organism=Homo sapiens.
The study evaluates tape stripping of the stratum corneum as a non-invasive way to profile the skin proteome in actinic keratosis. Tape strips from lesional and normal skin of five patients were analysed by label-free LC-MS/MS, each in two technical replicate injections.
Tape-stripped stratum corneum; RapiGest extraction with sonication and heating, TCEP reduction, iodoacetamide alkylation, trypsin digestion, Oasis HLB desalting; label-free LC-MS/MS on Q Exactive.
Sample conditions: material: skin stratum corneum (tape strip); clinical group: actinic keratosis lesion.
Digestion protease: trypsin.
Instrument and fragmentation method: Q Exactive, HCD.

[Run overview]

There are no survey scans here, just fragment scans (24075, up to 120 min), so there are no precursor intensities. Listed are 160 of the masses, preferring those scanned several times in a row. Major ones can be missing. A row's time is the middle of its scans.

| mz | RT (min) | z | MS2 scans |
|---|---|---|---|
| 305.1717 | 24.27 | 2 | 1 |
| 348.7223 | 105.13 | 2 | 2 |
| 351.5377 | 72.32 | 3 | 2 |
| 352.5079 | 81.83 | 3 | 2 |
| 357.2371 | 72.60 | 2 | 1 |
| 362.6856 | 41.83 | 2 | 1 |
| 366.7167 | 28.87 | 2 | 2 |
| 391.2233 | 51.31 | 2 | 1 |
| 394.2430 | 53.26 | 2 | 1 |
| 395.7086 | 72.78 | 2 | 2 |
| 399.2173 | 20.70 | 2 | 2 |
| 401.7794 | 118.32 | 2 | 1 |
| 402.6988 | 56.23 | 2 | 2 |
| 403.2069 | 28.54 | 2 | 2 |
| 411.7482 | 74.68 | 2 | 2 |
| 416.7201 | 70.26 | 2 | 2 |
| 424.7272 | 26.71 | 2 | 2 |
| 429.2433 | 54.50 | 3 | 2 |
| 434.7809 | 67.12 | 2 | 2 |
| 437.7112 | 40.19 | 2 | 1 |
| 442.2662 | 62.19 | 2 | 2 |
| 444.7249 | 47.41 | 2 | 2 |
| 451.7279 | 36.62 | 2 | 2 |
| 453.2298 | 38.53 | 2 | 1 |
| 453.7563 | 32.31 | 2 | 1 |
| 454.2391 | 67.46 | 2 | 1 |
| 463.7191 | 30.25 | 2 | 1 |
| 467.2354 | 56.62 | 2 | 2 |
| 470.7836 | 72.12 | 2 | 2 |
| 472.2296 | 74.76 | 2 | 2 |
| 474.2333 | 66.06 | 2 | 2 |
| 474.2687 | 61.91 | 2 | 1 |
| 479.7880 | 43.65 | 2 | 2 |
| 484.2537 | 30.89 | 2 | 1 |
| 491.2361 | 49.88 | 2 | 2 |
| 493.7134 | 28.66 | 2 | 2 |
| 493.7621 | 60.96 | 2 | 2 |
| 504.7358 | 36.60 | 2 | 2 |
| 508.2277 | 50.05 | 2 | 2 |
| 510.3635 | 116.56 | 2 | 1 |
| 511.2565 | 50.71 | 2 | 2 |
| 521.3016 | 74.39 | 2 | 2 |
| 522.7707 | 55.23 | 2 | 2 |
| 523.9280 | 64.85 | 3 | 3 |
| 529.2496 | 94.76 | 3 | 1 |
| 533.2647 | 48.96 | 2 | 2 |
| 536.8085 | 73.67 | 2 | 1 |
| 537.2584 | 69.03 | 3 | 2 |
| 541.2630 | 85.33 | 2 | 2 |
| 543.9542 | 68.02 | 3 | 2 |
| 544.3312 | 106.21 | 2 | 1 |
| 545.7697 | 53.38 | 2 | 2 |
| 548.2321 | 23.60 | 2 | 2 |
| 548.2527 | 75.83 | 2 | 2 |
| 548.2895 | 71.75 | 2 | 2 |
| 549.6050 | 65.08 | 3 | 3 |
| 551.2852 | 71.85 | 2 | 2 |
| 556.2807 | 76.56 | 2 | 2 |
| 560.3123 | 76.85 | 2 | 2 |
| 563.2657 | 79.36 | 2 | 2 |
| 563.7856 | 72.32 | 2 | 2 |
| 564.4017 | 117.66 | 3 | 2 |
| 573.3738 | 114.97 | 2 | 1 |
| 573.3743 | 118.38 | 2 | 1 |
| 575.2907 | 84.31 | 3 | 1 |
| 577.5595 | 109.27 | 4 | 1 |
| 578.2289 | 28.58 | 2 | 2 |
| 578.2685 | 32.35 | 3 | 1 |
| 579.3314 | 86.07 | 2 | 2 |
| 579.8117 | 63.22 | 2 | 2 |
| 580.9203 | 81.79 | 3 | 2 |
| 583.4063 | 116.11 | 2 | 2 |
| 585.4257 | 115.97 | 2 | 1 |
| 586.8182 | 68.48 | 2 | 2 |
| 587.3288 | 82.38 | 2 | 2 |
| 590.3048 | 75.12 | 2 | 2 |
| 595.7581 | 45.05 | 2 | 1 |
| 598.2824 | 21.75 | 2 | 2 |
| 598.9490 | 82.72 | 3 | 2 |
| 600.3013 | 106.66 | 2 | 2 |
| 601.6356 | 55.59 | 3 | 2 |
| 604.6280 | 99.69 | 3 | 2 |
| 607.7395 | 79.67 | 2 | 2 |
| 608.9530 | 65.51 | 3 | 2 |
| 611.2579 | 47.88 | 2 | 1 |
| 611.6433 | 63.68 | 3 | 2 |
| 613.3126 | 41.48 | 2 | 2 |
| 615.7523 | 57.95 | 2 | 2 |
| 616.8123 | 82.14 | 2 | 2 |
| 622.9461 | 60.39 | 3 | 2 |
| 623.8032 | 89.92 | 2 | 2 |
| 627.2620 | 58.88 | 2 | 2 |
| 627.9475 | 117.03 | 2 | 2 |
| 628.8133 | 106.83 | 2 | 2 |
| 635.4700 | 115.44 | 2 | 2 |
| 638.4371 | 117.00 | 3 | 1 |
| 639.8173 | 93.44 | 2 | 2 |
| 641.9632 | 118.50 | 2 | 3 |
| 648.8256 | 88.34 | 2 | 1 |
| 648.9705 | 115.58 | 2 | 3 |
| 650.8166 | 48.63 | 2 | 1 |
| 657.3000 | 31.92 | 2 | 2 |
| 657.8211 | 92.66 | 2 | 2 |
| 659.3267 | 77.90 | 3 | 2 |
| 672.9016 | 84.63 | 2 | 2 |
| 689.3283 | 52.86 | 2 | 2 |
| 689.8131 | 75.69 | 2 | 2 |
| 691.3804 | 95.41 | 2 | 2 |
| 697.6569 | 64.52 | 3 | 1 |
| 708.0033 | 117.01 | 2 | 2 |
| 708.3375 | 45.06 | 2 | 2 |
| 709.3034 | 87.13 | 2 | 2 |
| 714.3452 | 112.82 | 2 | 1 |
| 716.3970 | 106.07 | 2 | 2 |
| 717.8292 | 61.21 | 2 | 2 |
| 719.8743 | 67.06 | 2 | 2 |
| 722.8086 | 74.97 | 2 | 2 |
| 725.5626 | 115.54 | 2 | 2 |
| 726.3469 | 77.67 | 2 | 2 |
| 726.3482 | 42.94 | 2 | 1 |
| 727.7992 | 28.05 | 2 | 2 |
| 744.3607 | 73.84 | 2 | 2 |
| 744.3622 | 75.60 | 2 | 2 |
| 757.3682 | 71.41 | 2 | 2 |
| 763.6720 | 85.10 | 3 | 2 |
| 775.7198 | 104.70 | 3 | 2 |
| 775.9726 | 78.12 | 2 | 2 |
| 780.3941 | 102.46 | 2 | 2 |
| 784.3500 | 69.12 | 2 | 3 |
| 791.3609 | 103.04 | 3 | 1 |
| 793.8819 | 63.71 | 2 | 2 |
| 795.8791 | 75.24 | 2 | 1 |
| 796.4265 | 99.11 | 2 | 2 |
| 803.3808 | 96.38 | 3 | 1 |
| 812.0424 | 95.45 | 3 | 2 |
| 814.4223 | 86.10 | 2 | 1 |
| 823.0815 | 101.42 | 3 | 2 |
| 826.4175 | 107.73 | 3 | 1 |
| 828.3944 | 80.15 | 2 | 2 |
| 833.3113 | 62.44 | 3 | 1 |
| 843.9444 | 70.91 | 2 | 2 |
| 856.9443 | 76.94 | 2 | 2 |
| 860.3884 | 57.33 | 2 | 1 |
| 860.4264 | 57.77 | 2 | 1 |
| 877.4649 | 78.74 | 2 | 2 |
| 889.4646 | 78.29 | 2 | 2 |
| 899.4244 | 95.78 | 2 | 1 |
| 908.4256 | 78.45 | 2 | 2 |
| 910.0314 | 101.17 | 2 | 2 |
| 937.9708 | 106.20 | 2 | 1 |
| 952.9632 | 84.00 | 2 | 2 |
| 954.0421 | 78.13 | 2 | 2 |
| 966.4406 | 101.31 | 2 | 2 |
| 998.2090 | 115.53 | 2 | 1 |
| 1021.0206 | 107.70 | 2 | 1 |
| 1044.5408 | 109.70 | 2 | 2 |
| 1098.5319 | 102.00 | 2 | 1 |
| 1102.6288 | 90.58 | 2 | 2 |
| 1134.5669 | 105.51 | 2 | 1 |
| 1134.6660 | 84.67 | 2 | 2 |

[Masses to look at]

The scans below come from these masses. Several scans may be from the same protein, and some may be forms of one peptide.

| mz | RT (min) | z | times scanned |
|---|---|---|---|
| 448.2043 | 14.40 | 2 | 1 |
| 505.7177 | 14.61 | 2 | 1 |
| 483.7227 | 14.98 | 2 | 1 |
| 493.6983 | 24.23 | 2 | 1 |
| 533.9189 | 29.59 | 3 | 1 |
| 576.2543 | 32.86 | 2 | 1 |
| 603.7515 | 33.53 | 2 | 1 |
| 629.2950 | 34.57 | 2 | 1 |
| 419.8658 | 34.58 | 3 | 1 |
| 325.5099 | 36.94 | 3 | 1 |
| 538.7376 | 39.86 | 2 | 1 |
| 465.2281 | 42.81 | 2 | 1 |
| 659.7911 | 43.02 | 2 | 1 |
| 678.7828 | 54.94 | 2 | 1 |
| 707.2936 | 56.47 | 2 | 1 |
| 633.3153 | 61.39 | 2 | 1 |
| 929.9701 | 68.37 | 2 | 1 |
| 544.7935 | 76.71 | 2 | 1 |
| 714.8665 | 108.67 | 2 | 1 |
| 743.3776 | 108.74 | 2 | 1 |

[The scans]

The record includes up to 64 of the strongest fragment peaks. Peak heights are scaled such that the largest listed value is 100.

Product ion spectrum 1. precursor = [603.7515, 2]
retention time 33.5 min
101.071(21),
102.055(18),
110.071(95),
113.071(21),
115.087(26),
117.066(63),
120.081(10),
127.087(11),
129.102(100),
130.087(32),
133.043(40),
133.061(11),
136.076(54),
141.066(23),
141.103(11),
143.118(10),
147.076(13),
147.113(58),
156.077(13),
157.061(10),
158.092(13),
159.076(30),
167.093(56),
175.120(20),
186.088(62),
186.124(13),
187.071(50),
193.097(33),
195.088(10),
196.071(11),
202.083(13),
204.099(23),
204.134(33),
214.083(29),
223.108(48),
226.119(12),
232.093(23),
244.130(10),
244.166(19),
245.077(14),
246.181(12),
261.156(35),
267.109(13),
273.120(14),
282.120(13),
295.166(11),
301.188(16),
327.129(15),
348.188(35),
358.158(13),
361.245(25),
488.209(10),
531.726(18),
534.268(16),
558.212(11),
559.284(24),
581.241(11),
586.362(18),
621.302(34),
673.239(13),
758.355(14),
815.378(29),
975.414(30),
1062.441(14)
Marked peaks:
- 129.10: y1-H2O
- 110.07: imm H
- 117.07: a1
- 147.11: y1
- 133.04: imm C(cam)
- 348.19: y4
- 261.16: y3
- 621.30: y6
- 204.13: y2
- 130.09: y1-NH3
- 975.41: y9
- 214.08: b2-H2O
- 815.38: y8
- 232.09: b2
- 204.10: a2
- 531.73: y10++
- 534.27: y5
- 758.36: y7
- 1062.44: y10
- 282.12: internal GHS
- 202.08: internal SGG
- 673.24: b6
- 186.12: y2-H2O
- 488.21: y9++
- 244.13: y3-NH3
Sequence: (+57.02)-SSC(+57.02)GHSWSGGK, 0.90
Protein: Filaggrin-2 (FLG2, Q5D862)

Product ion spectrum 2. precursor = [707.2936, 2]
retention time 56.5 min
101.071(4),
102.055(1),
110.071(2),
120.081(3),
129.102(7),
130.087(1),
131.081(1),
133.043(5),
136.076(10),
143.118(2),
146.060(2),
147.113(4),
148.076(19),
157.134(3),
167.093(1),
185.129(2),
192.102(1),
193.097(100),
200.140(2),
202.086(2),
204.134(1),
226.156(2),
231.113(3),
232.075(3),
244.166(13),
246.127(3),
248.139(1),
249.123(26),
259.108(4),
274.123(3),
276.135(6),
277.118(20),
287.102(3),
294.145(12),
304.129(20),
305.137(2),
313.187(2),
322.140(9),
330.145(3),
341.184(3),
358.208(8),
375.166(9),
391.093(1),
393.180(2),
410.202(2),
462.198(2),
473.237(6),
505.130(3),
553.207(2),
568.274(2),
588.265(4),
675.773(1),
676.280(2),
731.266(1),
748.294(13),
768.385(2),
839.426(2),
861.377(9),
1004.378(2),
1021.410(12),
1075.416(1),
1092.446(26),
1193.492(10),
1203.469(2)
Marked peaks:
- 193.10: a1
- 1092.45: y9
- 304.13: b2-H2O
- 244.17: y2
- 748.29: y6
- 1021.41: y8
- 294.15: a2
- 1193.49: y10
- 136.08: imm Y
- 322.14: b2
- 861.38: y7
- 375.17: b3-H2O
- 358.21: y3
- 129.10: y1-H2O
- 473.24: y4
- 133.04: imm C(cam)
- 588.27: y5
- 147.11: y1
- 232.08: internal AC(+57.02)
- 246.13: internal C(+57.02)L-CO
- 341.18: y3-NH3
- 274.12: internal C(+57.02)L
- 226.16: y2-H2O
- 1004.38: y8-NH3
- 553.21: b4
- 393.18: b3
- 731.27: y6-NH3
- 391.09: internal C(+57.02)DD
- 130.09: y1-NH3
- 1075.42: y9-NH3
Sequence: (+57.02)-YTAC(+57.02)LC(+57.02)DDNPK, 0.85
Protein: Prolactin-inducible protein (PIP, P12273)

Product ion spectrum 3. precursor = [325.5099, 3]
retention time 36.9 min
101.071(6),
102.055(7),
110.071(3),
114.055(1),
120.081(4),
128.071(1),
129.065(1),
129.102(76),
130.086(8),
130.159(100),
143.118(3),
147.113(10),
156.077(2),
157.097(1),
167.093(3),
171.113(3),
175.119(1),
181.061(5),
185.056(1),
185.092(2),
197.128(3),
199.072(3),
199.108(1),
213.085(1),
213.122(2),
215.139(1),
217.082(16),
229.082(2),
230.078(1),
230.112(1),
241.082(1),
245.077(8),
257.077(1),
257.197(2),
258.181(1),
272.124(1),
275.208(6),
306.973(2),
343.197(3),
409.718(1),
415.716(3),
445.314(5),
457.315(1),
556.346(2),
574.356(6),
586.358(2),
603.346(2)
Marked peaks:
- 129.10: a1
- 147.11: y1
- 130.09: y1-NH3
- 102.06: imm E
- 275.21: y2
- 574.36: y5
- 445.31: y4
- 343.20: y6-H2O++
- 556.35: y5-H2O
- 257.20: y2-H2O
- 409.72: y7++
- 272.12: b2
- 157.10: b1
- 258.18: y2-NH3
Sequence: (+57.02)-VDEEGLKK, 0.90
Protein: Protein S100-A2 (S100A2, P29034)

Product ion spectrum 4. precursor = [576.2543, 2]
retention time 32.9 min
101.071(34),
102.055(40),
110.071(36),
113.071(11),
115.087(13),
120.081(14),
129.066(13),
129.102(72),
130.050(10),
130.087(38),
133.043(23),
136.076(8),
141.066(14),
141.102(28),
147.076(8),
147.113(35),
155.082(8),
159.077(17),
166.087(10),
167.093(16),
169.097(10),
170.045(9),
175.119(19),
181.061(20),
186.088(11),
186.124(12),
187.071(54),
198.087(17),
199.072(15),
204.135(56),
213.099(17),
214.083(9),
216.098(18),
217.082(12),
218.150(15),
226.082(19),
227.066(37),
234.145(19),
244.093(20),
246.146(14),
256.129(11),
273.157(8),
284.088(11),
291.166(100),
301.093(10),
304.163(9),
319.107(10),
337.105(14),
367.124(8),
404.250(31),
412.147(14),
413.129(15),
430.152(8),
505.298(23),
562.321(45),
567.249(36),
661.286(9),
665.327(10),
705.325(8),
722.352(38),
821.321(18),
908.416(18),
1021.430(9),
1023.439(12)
Marked peaks: -
Sequence: unassigned

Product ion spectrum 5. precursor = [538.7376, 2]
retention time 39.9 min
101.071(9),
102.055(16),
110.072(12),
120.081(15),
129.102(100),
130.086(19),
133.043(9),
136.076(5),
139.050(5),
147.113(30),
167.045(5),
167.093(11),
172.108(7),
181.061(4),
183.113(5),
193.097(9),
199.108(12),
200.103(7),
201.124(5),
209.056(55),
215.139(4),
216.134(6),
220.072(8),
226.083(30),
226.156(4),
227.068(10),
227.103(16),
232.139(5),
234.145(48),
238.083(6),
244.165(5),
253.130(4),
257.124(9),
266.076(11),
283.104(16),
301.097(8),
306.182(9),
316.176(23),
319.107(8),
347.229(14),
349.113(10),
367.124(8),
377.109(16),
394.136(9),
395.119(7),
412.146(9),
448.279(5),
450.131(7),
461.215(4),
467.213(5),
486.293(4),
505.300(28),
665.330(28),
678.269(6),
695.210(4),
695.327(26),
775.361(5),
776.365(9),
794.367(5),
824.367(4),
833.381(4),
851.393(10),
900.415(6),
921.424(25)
Marked peaks:
- 129.10: y1-H2O
- 209.06: b2-NH3
- 234.15: y2
- 226.08: b2
- 147.11: y1
- 505.30: y5
- 665.33: y6
- 130.09: y1-NH3
- 102.06: imm E
- 283.10: b3
- 347.23: y3
- 266.08: b3-NH3
- 851.39: y8
- 133.04: imm C(cam)
- 412.15: b4
- 101.07: a1
- 776.37: y7-H2O
- 394.14: b4-H2O
- 301.10: internal C(+57.02)GT-H2O
- 319.11: internal C(+57.02)GT
- 395.12: b4-NH3
- 216.13: y2-H2O
- 448.28: y4
- 201.12: internal LS
- 794.37: y7
- 183.11: internal LS-H2O
- 833.38: y8-H2O
- 215.14: internal TL
Sequence: QD(-18.01)GEC(+57.02)GTLSK, 0.85
Protein: Filaggrin-2 (FLG2, Q5D862)

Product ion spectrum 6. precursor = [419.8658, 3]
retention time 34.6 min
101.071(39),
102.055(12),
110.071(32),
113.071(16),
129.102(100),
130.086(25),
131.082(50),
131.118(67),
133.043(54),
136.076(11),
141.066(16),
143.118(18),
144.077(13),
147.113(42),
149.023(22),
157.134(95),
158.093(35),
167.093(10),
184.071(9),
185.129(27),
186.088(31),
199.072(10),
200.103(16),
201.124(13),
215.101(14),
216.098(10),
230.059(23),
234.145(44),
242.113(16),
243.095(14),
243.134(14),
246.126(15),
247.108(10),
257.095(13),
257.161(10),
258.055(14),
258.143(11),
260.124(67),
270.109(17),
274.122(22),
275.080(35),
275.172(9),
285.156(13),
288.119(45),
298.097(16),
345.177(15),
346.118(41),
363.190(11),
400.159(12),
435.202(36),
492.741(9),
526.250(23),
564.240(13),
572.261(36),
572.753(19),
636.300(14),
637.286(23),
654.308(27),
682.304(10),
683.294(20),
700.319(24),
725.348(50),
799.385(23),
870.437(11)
Marked peaks:
- 129.10: y1-H2O
- 133.04: imm C(cam)
- 147.11: y1
- 346.12: internal C(+57.02)NA
- 101.07: imm Q
- 572.26: y4
- 435.20: y3
- 110.07: imm H
- 130.09: y1-NH3
- 700.32: y5
- 799.39: y6
- 274.12: b2
- 683.29: y5-NH3
- 572.75: y9++
- 246.13: a2
- 564.24: y9-NH3++
- 285.16: internal NAV
- 258.14: y2-NH3
- 257.16: y2-H2O
- 275.17: y2
- 492.74: y8++
Sequence: LC(+57.02)NAVQHC(+57.02)QK, 0.99
Protein: Proactivator polypeptide-like 1 (PSAPL1, Q6NUJ1)

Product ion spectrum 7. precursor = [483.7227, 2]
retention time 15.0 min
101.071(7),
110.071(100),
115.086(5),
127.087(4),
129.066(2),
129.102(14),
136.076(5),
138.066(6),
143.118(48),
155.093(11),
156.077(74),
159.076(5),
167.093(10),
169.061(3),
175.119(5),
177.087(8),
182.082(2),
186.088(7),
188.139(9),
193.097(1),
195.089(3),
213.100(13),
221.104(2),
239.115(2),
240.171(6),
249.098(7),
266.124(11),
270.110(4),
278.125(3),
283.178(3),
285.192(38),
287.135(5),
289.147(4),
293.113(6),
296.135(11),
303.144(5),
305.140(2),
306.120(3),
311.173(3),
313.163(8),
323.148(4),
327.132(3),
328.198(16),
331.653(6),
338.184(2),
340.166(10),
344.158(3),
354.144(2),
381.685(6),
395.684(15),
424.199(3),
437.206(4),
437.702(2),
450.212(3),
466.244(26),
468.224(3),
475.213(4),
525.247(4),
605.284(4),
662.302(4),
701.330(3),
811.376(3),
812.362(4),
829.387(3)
Marked peaks:
- 110.07: imm H
- 395.68: b7++
- 266.12: b2
- 296.14: internal THG
- 177.09: y2
- 249.10: b2-NH3
- 101.07: imm Q
- 331.65: b6++
- 303.14: b5++
- 287.14: y3-H2O
- 159.08: y2-H2O
- 812.36: y8-NH3
- 662.30: b6
- 323.15: internal HGQ
- 475.21: precursor-NH3++
- 437.21: b8-H2O++
- 605.28: b5
- 450.21: b4-H2O
- 468.22: b4
- 829.39: y8
- 701.33: y7
- 344.16: y4-H2O
- 811.38: y8-H2O
- 278.13: internal THG-H2O
- 437.70: b8-NH3++
- 305.14: y3
Sequence: HQTTHGQTG, 0.99
Protein: Filaggrin-2 (FLG2, Q5D862)

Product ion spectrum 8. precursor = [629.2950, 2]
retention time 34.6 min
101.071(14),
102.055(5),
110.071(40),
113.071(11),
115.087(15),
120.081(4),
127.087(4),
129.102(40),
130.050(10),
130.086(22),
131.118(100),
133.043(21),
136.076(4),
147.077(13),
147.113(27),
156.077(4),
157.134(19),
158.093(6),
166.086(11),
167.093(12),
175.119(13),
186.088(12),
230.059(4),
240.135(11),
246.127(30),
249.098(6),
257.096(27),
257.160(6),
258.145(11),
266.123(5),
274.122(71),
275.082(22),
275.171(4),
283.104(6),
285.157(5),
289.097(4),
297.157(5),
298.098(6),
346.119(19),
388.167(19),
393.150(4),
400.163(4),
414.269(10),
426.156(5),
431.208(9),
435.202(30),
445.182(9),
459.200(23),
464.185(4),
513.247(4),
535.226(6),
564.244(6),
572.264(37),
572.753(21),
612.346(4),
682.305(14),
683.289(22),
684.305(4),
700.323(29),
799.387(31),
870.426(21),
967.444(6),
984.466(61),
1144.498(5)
Same neutral mass as scan 6, in a different charge state and at about the same time. The peaks in common include scan 6's b2, y1, y2, y3, y4, y5, y6 and y9++.
Marked peaks:
- 274.12: b2
- 984.47: y8
- 110.07: imm H
- 129.10: y1-H2O
- 572.26: y4
- 799.39: y6
- 246.13: a2
- 435.20: y3
- 700.32: y5
- 147.11: y1
- 459.20: b4
- 130.09: y1-NH3
- 275.08: internal C(+57.02)N
- 683.29: y5-NH3
- 133.04: imm C(cam)
- 870.43: y7
- 572.75: y9++
- 346.12: internal C(+57.02)NA
- 388.17: b3
- 101.07: imm Q
- 186.09: internal NA
- 258.15: y2-NH3
- 431.21: a4
- 967.44: y8-NH3
- 257.16: y2-H2O
- 158.09: internal NA-CO
- 564.24: y9-NH3++
- 298.10: internal HC(+57.02)
- 1144.50: y9
- 285.16: internal NAV
- 426.16: internal QHC(+57.02)
- 266.12: internal QH
- 275.17: y2
- 289.10: internal C(+57.02)Q
Sequence: LC(+57.02)NAVQHC(+57.02)QK, 0.99
Protein: Proactivator polypeptide-like 1 (PSAPL1, Q6NUJ1)

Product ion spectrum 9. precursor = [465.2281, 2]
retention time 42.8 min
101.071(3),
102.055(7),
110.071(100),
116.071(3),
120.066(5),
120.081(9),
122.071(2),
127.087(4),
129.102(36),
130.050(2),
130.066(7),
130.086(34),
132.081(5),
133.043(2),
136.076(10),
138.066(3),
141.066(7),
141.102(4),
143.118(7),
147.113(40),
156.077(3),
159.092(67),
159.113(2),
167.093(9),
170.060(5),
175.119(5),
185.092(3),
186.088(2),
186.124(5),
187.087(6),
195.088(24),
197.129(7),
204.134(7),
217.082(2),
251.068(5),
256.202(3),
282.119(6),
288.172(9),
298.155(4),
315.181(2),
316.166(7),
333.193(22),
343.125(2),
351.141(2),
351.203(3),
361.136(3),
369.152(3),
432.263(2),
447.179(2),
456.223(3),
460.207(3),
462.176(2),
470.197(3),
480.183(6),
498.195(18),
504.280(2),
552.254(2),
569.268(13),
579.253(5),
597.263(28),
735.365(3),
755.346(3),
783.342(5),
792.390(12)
Marked peaks:
- 110.07: imm H
- 159.09: imm W
- 147.11: y1
- 129.10: y1-H2O
- 130.09: y1-NH3
- 597.26: b6
- 195.09: b2
- 333.19: y2
- 498.20: b5
- 569.27: a6
- 792.39: y7
- 167.09: a2
- 316.17: y2-NH3
- 480.18: b5-H2O
- 282.12: b3
- 579.25: b6-H2O
- 783.34: b7
- 456.22: precursor-H2O++
- 755.35: a7
- 361.14: internal GSSQ(+0.98)
- 735.37: y6
- 369.15: b4
- 470.20: a5
- 351.14: b4-H2O
- 315.18: y2-H2O
- 432.26: y3
- 217.08: internal SQ(+0.98)
Sequence: HGSSQ(+0.98)VWK, 0.99
Protein: Filaggrin-2 (FLG2, Q5D862)

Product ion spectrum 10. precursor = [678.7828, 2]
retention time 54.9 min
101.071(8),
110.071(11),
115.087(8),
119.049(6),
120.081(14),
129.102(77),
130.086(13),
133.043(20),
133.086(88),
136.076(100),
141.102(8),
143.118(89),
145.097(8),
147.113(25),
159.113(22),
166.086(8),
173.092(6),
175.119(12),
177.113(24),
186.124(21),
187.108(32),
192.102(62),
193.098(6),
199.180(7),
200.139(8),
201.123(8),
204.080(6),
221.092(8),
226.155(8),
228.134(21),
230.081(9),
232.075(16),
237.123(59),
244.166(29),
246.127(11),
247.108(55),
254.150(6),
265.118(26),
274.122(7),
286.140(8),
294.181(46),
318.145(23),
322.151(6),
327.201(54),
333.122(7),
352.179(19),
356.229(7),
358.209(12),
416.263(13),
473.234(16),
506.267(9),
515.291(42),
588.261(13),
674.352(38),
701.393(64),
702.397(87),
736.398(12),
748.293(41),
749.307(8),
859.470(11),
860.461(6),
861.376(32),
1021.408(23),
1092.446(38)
Compared with scan 2, the neutral mass is about 57.02 Da lighter. The peaks in common include scan 2's y2, y3, y4, y5, y6, y7, y8 and y9. Moved by the same mass: that scan's b2 to 265.12.
Marked peaks:
- 136.08: imm Y
- 129.10: y1-H2O
- 237.12: a2
- 247.11: b2-H2O
- 748.29: y6
- 1092.45: y9
- 861.38: y7
- 244.17: y2
- 265.12: b2
- 147.11: y1
- 1021.41: y8
- 318.15: b3-H2O
- 133.04: imm C(cam)
- 473.23: y4
- 588.26: y5
- 130.09: y1-NH3
- 358.21: y3
- 226.16: y2-H2O
- 333.12: internal TAC(+57.02)
Sequence: YTAC(+57.02)LC(+57.02)DDNPK, 0.99
Protein: Prolactin-inducible protein (PIP, P12273)

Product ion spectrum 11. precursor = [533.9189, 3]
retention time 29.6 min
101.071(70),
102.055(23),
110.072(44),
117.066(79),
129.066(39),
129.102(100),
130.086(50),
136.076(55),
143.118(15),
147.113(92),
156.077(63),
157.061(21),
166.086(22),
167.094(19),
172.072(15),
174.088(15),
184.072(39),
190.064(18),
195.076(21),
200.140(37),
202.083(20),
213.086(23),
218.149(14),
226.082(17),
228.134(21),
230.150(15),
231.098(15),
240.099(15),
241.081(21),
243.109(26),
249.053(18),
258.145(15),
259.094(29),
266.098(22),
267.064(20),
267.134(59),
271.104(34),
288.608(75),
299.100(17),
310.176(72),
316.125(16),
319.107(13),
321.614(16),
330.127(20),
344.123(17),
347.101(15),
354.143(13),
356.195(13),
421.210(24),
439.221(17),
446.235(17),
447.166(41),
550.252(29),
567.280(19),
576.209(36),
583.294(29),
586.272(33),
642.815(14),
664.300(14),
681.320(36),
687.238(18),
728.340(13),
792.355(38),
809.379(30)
Marked peaks:
- 129.10: y1-H2O
- 147.11: y1
- 117.07: a1
- 130.09: y1-NH3
- 110.07: imm H
- 184.07: b2-H2O
- 200.14: y2-H2O
- 586.27: y10++
- 809.38: y7-NH3
- 583.29: y5
- 102.06: imm E
- 202.08: b2
- 446.24: y4
- 299.10: b3-NH3
- 316.13: b3
- 174.09: a2
- 218.15: y2
- 642.82: y11++
- 728.34: y13++
- 356.20: y6++
Sequence: (+57.02)-SGNLTEDDKHNNAK, 0.90
Protein: Plastin-3 (PLS3, P13797)

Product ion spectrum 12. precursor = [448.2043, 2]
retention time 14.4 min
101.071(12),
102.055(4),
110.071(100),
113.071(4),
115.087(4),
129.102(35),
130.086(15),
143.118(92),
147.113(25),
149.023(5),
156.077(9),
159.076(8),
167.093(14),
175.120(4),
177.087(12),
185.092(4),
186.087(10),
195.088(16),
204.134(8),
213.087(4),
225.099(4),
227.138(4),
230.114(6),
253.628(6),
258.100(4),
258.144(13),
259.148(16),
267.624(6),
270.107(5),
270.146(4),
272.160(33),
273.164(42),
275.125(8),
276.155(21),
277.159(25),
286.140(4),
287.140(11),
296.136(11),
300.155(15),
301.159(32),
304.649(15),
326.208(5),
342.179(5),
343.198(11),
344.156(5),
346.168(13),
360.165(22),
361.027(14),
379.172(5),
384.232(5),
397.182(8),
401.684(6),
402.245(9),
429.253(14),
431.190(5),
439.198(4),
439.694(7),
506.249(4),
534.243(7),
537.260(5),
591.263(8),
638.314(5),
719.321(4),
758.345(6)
Marked peaks:
- 110.07: imm H
- 360.17: b7++
- 195.09: b2
- 167.09: a2
- 101.07: imm Q
- 177.09: y2
- 296.14: b3
- 591.26: b6
- 397.18: b4
- 159.08: y2-H2O
- 534.24: b5
- 439.69: precursor-NH3++
- 267.62: b5++
- 401.68: b8-H2O++
- 758.35: y8
- 379.17: b4-H2O
- 344.16: y4-H2O
- 506.25: a5
- 439.20: precursor-H2O++
- 719.32: b7
Sequence: HGTTHGQTG, 0.99
Protein: Filaggrin-2 (FLG2, Q5D862)

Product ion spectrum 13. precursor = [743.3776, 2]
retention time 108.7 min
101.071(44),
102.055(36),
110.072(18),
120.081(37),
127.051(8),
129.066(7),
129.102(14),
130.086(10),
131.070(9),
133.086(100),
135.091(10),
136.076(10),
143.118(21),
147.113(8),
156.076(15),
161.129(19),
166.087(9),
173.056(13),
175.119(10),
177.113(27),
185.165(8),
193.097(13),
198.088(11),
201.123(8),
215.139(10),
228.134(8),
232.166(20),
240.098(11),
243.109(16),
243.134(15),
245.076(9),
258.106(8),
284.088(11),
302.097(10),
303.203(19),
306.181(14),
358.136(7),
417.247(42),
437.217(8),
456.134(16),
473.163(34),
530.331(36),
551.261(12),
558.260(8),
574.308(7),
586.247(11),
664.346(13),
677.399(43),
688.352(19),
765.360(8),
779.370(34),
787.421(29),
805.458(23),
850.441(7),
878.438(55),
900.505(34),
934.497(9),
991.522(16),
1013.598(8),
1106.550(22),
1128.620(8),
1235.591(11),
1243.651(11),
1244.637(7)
Marked peaks:
- 101.07: a1
- 473.16: b4
- 900.51: y7
- 787.42: y6
- 688.35: y5
- 456.13: b4-NH3
- 243.11: b2
- 586.25: b5
- 1243.65: y10
- 175.12: y1
- 1128.62: y9
- 1013.60: y8
- 574.31: y4
- 358.14: b3
- 129.07: b1
Sequence: (+57.02)-ANDDIIVNWVNR, 0.85
Protein: Plastin-3 (PLS3, P13797)

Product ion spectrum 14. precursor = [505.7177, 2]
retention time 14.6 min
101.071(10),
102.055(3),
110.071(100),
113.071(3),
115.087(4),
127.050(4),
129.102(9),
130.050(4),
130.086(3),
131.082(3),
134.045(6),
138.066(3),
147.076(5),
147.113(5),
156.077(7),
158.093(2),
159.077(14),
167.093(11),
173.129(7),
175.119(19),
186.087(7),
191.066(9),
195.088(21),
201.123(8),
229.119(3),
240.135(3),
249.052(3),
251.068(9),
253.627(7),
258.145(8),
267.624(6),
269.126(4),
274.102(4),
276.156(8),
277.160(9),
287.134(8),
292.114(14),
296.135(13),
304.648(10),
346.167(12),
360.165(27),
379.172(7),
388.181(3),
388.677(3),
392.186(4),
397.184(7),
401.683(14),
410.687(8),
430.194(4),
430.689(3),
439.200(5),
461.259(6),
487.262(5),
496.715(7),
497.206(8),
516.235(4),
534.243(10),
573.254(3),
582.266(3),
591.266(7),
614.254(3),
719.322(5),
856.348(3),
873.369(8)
Relative to scan 12, this peptide measures about 115.03 Da heavier. Shared peaks include scan 12's b2, b3, b4, b5, b5++, b6, b7 and b7++. Shifted by that mass: scan 12's y2 to 292.11 (y3 here), y8 to 873.37 (y9 here).
Marked peaks:
- 110.07: imm H
- 360.17: b7++
- 195.09: b2
- 401.68: b8-H2O++
- 292.11: y3
- 159.08: internal GT
- 296.14: b3
- 167.09: a2
- 101.07: imm Q
- 534.24: b5
- 191.07: y2
- 287.13: internal GQT
- 873.37: y9
- 410.69: b8++
- 497.21: precursor-NH3++
- 496.72: precursor-H2O++
- 591.27: b6
- 186.09: internal GQ
- 397.18: b4
- 379.17: b4-H2O
- 267.62: b5++
- 134.05: y1
- 439.20: b9++
- 719.32: b7
- 516.24: b5-H2O
- 430.19: b9-H2O++
- 274.10: y3-H2O
- 269.13: internal GQT-H2O
- 573.25: b6-H2O
- 131.08: internal GT-CO
- 614.25: y6
- 856.35: y9-NH3
- 430.69: b9-NH3++
- 158.09: internal GQ-CO
Sequence: HGTTHGQTGD, 0.99
Protein: Filaggrin-2 (FLG2, Q5D862)

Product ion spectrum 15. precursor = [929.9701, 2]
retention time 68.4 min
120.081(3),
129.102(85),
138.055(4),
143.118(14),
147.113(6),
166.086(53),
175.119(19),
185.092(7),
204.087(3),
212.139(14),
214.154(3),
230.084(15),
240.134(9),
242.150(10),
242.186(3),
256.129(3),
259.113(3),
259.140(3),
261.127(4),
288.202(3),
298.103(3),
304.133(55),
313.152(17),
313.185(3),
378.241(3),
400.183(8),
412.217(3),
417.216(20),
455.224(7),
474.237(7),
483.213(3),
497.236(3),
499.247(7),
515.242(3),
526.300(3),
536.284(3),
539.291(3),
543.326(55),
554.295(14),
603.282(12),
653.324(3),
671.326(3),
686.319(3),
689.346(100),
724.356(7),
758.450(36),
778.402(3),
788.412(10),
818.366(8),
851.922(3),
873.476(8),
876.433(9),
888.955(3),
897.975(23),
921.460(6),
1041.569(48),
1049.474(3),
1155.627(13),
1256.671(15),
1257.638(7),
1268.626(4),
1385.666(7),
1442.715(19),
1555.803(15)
Marked peaks:
- 129.10: a1
- 543.33: y5
- 304.13: b2
- 1041.57: y10
- 758.45: y7
- 897.98: precursor-CH4SO++
- 417.22: b3
- 1442.72: y14
- 175.12: y1
- 313.15: internal TNP
- 1256.67: y12
- 1555.80: y15
- 1155.63: y11
- 603.28: b5
- 240.13: b2-CH4SO
- 818.37: b7
- 873.48: y8
- 499.25: internal PADSK
- 474.24: b4
- 921.46: precursor-NH3++
- 261.13: internal M(+15.99)L
- 526.30: y5-NH3
- 778.40: y15++
- 686.32: b6-H2O
- 256.13: internal PGT
- 288.20: y2
- 313.19: internal SKP
- 851.92: y16++
Sequence: (+57.02)-VM(+15.99)LGETNPADSKPGTIR, 0.90
Protein: Nucleoside diphosphate kinase B (NME2, P22392) (or a close relative)

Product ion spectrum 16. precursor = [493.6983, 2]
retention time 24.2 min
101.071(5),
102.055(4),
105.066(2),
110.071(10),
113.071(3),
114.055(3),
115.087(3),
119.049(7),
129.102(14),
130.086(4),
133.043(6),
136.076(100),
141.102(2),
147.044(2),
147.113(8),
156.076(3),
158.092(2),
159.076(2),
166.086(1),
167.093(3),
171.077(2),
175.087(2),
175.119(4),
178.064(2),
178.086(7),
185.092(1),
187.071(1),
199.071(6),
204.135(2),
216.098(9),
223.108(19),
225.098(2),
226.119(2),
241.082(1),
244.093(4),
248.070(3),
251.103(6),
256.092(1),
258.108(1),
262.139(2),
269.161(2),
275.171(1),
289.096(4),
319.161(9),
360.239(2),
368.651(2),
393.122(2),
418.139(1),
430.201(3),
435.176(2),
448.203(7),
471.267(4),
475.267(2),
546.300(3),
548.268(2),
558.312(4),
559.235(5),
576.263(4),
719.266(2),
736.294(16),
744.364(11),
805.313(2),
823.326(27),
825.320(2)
Marked peaks:
- 136.08: imm Y
- 823.33: y7
- 223.11: a2
- 736.29: y6
- 129.10: y1-H2O
- 319.16: y3
- 147.11: y1
- 448.20: y4
- 251.10: b2
- 133.04: imm C(cam)
- 559.24: y5-NH3
- 101.07: imm Q
- 102.06: imm E
- 576.26: y5
- 130.09: y1-NH3
- 289.10: internal C(+57.02)Q
- 248.07: internal SC(+57.02)
- 262.14: y2
- 368.65: y6++
- 159.08: internal EG-CO
- 805.31: y7-H2O
- 719.27: y6-NH3
- 393.12: b3-H2O
- 258.11: internal QE
- 418.14: internal C(+57.02)QE
- 187.07: internal EG
Sequence: YSC(+57.02)QEGDK, 0.99
Protein: Protein S100-A2 (S100A2, P29034)

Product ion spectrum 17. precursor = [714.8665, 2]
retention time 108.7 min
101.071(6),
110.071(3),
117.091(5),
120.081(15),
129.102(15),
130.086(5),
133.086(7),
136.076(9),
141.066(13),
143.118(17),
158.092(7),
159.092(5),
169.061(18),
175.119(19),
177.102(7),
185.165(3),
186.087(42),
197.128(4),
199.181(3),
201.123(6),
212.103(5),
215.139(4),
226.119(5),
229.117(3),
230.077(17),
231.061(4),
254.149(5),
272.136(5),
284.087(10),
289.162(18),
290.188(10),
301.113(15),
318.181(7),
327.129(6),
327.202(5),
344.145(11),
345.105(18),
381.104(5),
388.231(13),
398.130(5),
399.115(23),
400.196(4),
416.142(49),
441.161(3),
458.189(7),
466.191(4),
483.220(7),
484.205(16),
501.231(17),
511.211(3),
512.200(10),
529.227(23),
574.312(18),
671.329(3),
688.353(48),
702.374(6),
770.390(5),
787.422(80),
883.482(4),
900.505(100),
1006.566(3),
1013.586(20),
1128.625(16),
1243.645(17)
Relative to scan 13, this peptide measures about 57.02 Da lighter. The peaks in common include scan 13's y1, y4, y5, y6, y7, y8, y9 and y10. Shifted by that mass: scan 13's b2 to 186.09, b3 to 301.11, b4 to 416.14, b5 to 529.23.
Marked peaks:
- 900.51: y7
- 787.42: y6
- 416.14: b4
- 688.35: y5
- 186.09: b2
- 399.12: b4-NH3
- 529.23: b5
- 1013.59: y8
- 175.12: y1
- 169.06: b2-NH3
- 289.16: y2
- 574.31: y4
- 345.11: internal NDD
- 501.23: a5
- 230.08: internal ND
- 1243.65: y10
- 1128.63: y9
- 301.11: b3
- 388.23: y3
- 344.15: internal DDI
- 512.20: b5-NH3
- 284.09: b3-NH3
- 158.09: a2
- 458.19: internal NDDI
- 201.12: internal DI-CO
- 272.14: y2-NH3
- 770.39: y6-NH3
- 159.09: imm W
- 327.20: internal IVN
- 398.13: b4-H2O
- 883.48: y7-NH3
- 231.06: internal DD
- 400.20: internal VNW
- 229.12: internal DI
- 511.21: b5-H2O
- 671.33: y5-NH3
Sequence: ANDDIIVNWVNR, 0.99
Protein: Plastin-3 (PLS3, P13797)

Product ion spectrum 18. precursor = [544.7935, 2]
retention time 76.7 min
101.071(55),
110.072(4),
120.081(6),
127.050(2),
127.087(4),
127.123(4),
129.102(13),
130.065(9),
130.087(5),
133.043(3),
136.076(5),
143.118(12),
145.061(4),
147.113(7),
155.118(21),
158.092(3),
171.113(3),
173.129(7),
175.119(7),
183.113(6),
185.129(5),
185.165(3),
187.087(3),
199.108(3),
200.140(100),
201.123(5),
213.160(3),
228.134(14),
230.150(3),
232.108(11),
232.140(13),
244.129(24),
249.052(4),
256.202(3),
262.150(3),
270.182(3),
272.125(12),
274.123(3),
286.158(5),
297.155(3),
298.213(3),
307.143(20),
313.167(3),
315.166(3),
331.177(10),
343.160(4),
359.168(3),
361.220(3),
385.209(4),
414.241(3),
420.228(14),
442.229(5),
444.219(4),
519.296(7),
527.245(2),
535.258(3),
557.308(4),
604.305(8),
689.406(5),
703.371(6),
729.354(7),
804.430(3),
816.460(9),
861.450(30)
Marked peaks:
- 200.14: a2
- 101.07: a1
- 861.45: y8
- 307.14: y2
- 228.13: b2
- 420.23: y3
- 129.10: y1-H2O
- 143.12: internal GI-CO
- 272.13: internal VGD
- 519.30: y4
- 147.11: y1
- 689.41: y6
- 130.09: y1-NH3
- 385.21: internal DGIV
- 343.16: internal GDGI
- 270.18: internal GIV
- 213.16: internal IV
- 185.17: internal IV-CO
- 133.04: imm C(cam)
- 804.43: y7
- 274.12: internal LC(+57.02)
- 171.11: internal GI
Sequence: (+57.02)-AVGDGIVLC(+57.02)K, 0.70
Protein: Plastin-3 (PLS3, P13797) (or a close relative), if the peptide is right

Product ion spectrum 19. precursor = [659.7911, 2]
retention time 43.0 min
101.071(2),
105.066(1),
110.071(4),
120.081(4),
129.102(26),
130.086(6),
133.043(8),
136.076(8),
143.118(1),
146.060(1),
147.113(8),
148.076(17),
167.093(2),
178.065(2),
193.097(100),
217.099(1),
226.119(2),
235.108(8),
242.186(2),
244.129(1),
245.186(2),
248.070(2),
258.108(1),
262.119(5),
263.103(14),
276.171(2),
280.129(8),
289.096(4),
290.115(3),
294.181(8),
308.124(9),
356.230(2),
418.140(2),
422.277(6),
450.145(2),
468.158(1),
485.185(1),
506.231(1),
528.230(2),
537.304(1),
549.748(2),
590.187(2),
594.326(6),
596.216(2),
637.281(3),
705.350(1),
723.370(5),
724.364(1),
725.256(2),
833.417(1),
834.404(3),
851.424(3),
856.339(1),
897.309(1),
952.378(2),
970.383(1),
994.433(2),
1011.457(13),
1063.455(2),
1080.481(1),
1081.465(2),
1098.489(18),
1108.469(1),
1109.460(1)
Marked peaks:
- 193.10: a1
- 129.10: y1-H2O
- 1098.49: y9
- 1011.46: y8
- 308.12: b2
- 136.08: imm Y
- 147.11: y1
- 294.18: y2
- 280.13: a2
- 133.04: imm C(cam)
- 422.28: y3
- 594.33: y5
- 130.09: y1-NH3
- 723.37: y6
- 289.10: internal C(+57.02)Q
- 120.08: imm F
- 834.40: y7-NH3
- 290.12: b2-H2O
- 851.42: y7
- 994.43: y8-NH3
- 101.07: imm Q
- 450.15: b3-H2O
- 549.75: y9++
- 418.14: internal C(+57.02)QE
- 596.22: b4
- 1081.47: y9-NH3
- 248.07: internal SC(+57.02)
- 276.17: y2-H2O
- 725.26: b5
- 1080.48: y9-H2O
- 705.35: y6-H2O
- 244.13: internal DK
- 468.16: b3
- 897.31: b7
- 258.11: internal QE
- 537.30: y4
- 506.23: y8++
- 833.42: y7-H2O
Sequence: (+57.02)-YSC(+57.02)QEGDKFK, 0.75
Protein: Protein S100-A2 (S100A2, P29034), if the peptide is right

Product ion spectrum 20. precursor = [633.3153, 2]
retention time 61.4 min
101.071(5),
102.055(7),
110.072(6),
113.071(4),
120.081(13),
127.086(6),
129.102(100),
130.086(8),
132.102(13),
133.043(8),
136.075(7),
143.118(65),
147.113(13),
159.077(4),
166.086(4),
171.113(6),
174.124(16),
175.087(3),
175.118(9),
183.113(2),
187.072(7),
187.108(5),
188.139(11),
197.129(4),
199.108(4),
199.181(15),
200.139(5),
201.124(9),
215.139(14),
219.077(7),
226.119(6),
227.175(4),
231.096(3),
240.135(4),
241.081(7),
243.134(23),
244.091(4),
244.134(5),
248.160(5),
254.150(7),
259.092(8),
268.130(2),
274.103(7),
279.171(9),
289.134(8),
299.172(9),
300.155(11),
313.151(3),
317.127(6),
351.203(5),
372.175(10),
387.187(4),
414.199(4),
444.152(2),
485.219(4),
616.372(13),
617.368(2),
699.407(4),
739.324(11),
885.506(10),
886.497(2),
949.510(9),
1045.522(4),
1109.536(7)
Marked peaks:
- 129.10: a1
- 616.37: y6
- 147.11: y1
- 885.51: y9-CH4SO
- 949.51: y9
- 289.13: a2
- 133.04: imm C(cam)
- 130.09: y1-NH3
- 1109.54: y10
- 317.13: b2
- 248.16: y2
- 699.41: y7-CH4SO
- 485.22: b4-H2O
Sequence: (+57.02)-VC(+57.02)SVM(+15.99)PASITK, 0.75
Protein: Proactivator polypeptide-like 1 (PSAPL1, Q6NUJ1), if the peptide is right

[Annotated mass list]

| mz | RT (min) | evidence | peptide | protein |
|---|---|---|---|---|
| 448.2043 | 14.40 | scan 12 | HGTTHGQTG | FLG2 |
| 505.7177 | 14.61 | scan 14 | HGTTHGQTGD | FLG2 |
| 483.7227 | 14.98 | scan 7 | HQTTHGQTG | FLG2 |
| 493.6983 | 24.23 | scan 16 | YSC(+57.02)QEGDK | S100A2 |
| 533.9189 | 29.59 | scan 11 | (+57.02)-SGNLTEDDKHNNAK | PLS3 |
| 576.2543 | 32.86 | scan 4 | no label | - |
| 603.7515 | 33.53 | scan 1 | (+57.02)-SSC(+57.02)GHSWSGGK | FLG2 |
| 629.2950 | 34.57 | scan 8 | LC(+57.02)NAVQHC(+57.02)QK | PSAPL1 |
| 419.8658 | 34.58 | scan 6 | LC(+57.02)NAVQHC(+57.02)QK | PSAPL1 |
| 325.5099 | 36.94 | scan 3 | (+57.02)-VDEEGLKK | S100A2 |
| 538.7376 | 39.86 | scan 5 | QD(-18.01)GEC(+57.02)GTLSK | FLG2 |
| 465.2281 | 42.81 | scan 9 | HGSSQ(+0.98)VWK | FLG2 |
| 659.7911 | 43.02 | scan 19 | (+57.02)-YSC(+57.02)QEGDKFK (uncertain) | S100A2, if the peptide is right |
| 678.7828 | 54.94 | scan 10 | YTAC(+57.02)LC(+57.02)DDNPK | PIP |
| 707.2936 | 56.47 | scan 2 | (+57.02)-YTAC(+57.02)LC(+57.02)DDNPK | PIP |
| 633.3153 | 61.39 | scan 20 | (+57.02)-VC(+57.02)SVM(+15.99)PASITK (uncertain) | PSAPL1, if the peptide is right |
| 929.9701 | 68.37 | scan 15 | (+57.02)-VM(+15.99)LGETNPADSKPGTIR | NME2 (or a close relative) |
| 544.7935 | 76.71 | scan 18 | (+57.02)-AVGDGIVLC(+57.02)K (uncertain) | PLS3 (or a close relative), if the peptide is right |
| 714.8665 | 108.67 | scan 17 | ANDDIIVNWVNR | PLS3 |
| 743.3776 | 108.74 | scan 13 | (+57.02)-ANDDIIVNWVNR | PLS3 |

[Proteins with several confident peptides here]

- Scans 1, 5, 7, 9, 12 and 14: 6 peptides of Filaggrin-2 (FLG2, Q5D862). These scans cover residues 21-30, 184-194, 1465-1474, 1919-1927 and 2338-2345 of its 2391 residues.
- Scans 3 and 16: 2 peptides of Protein S100-A2 (S100A2, P29034). These scans cover residues 20-27 and 51-58 of its 98 residues. Scan 19 may belong here too.
- Scans 11, 13 and 17: 2 peptides of Plastin-3 (PLS3, P13797). These scans cover residues 519-530 and 574-587 of its 630 residues. Scan 18 may belong here too.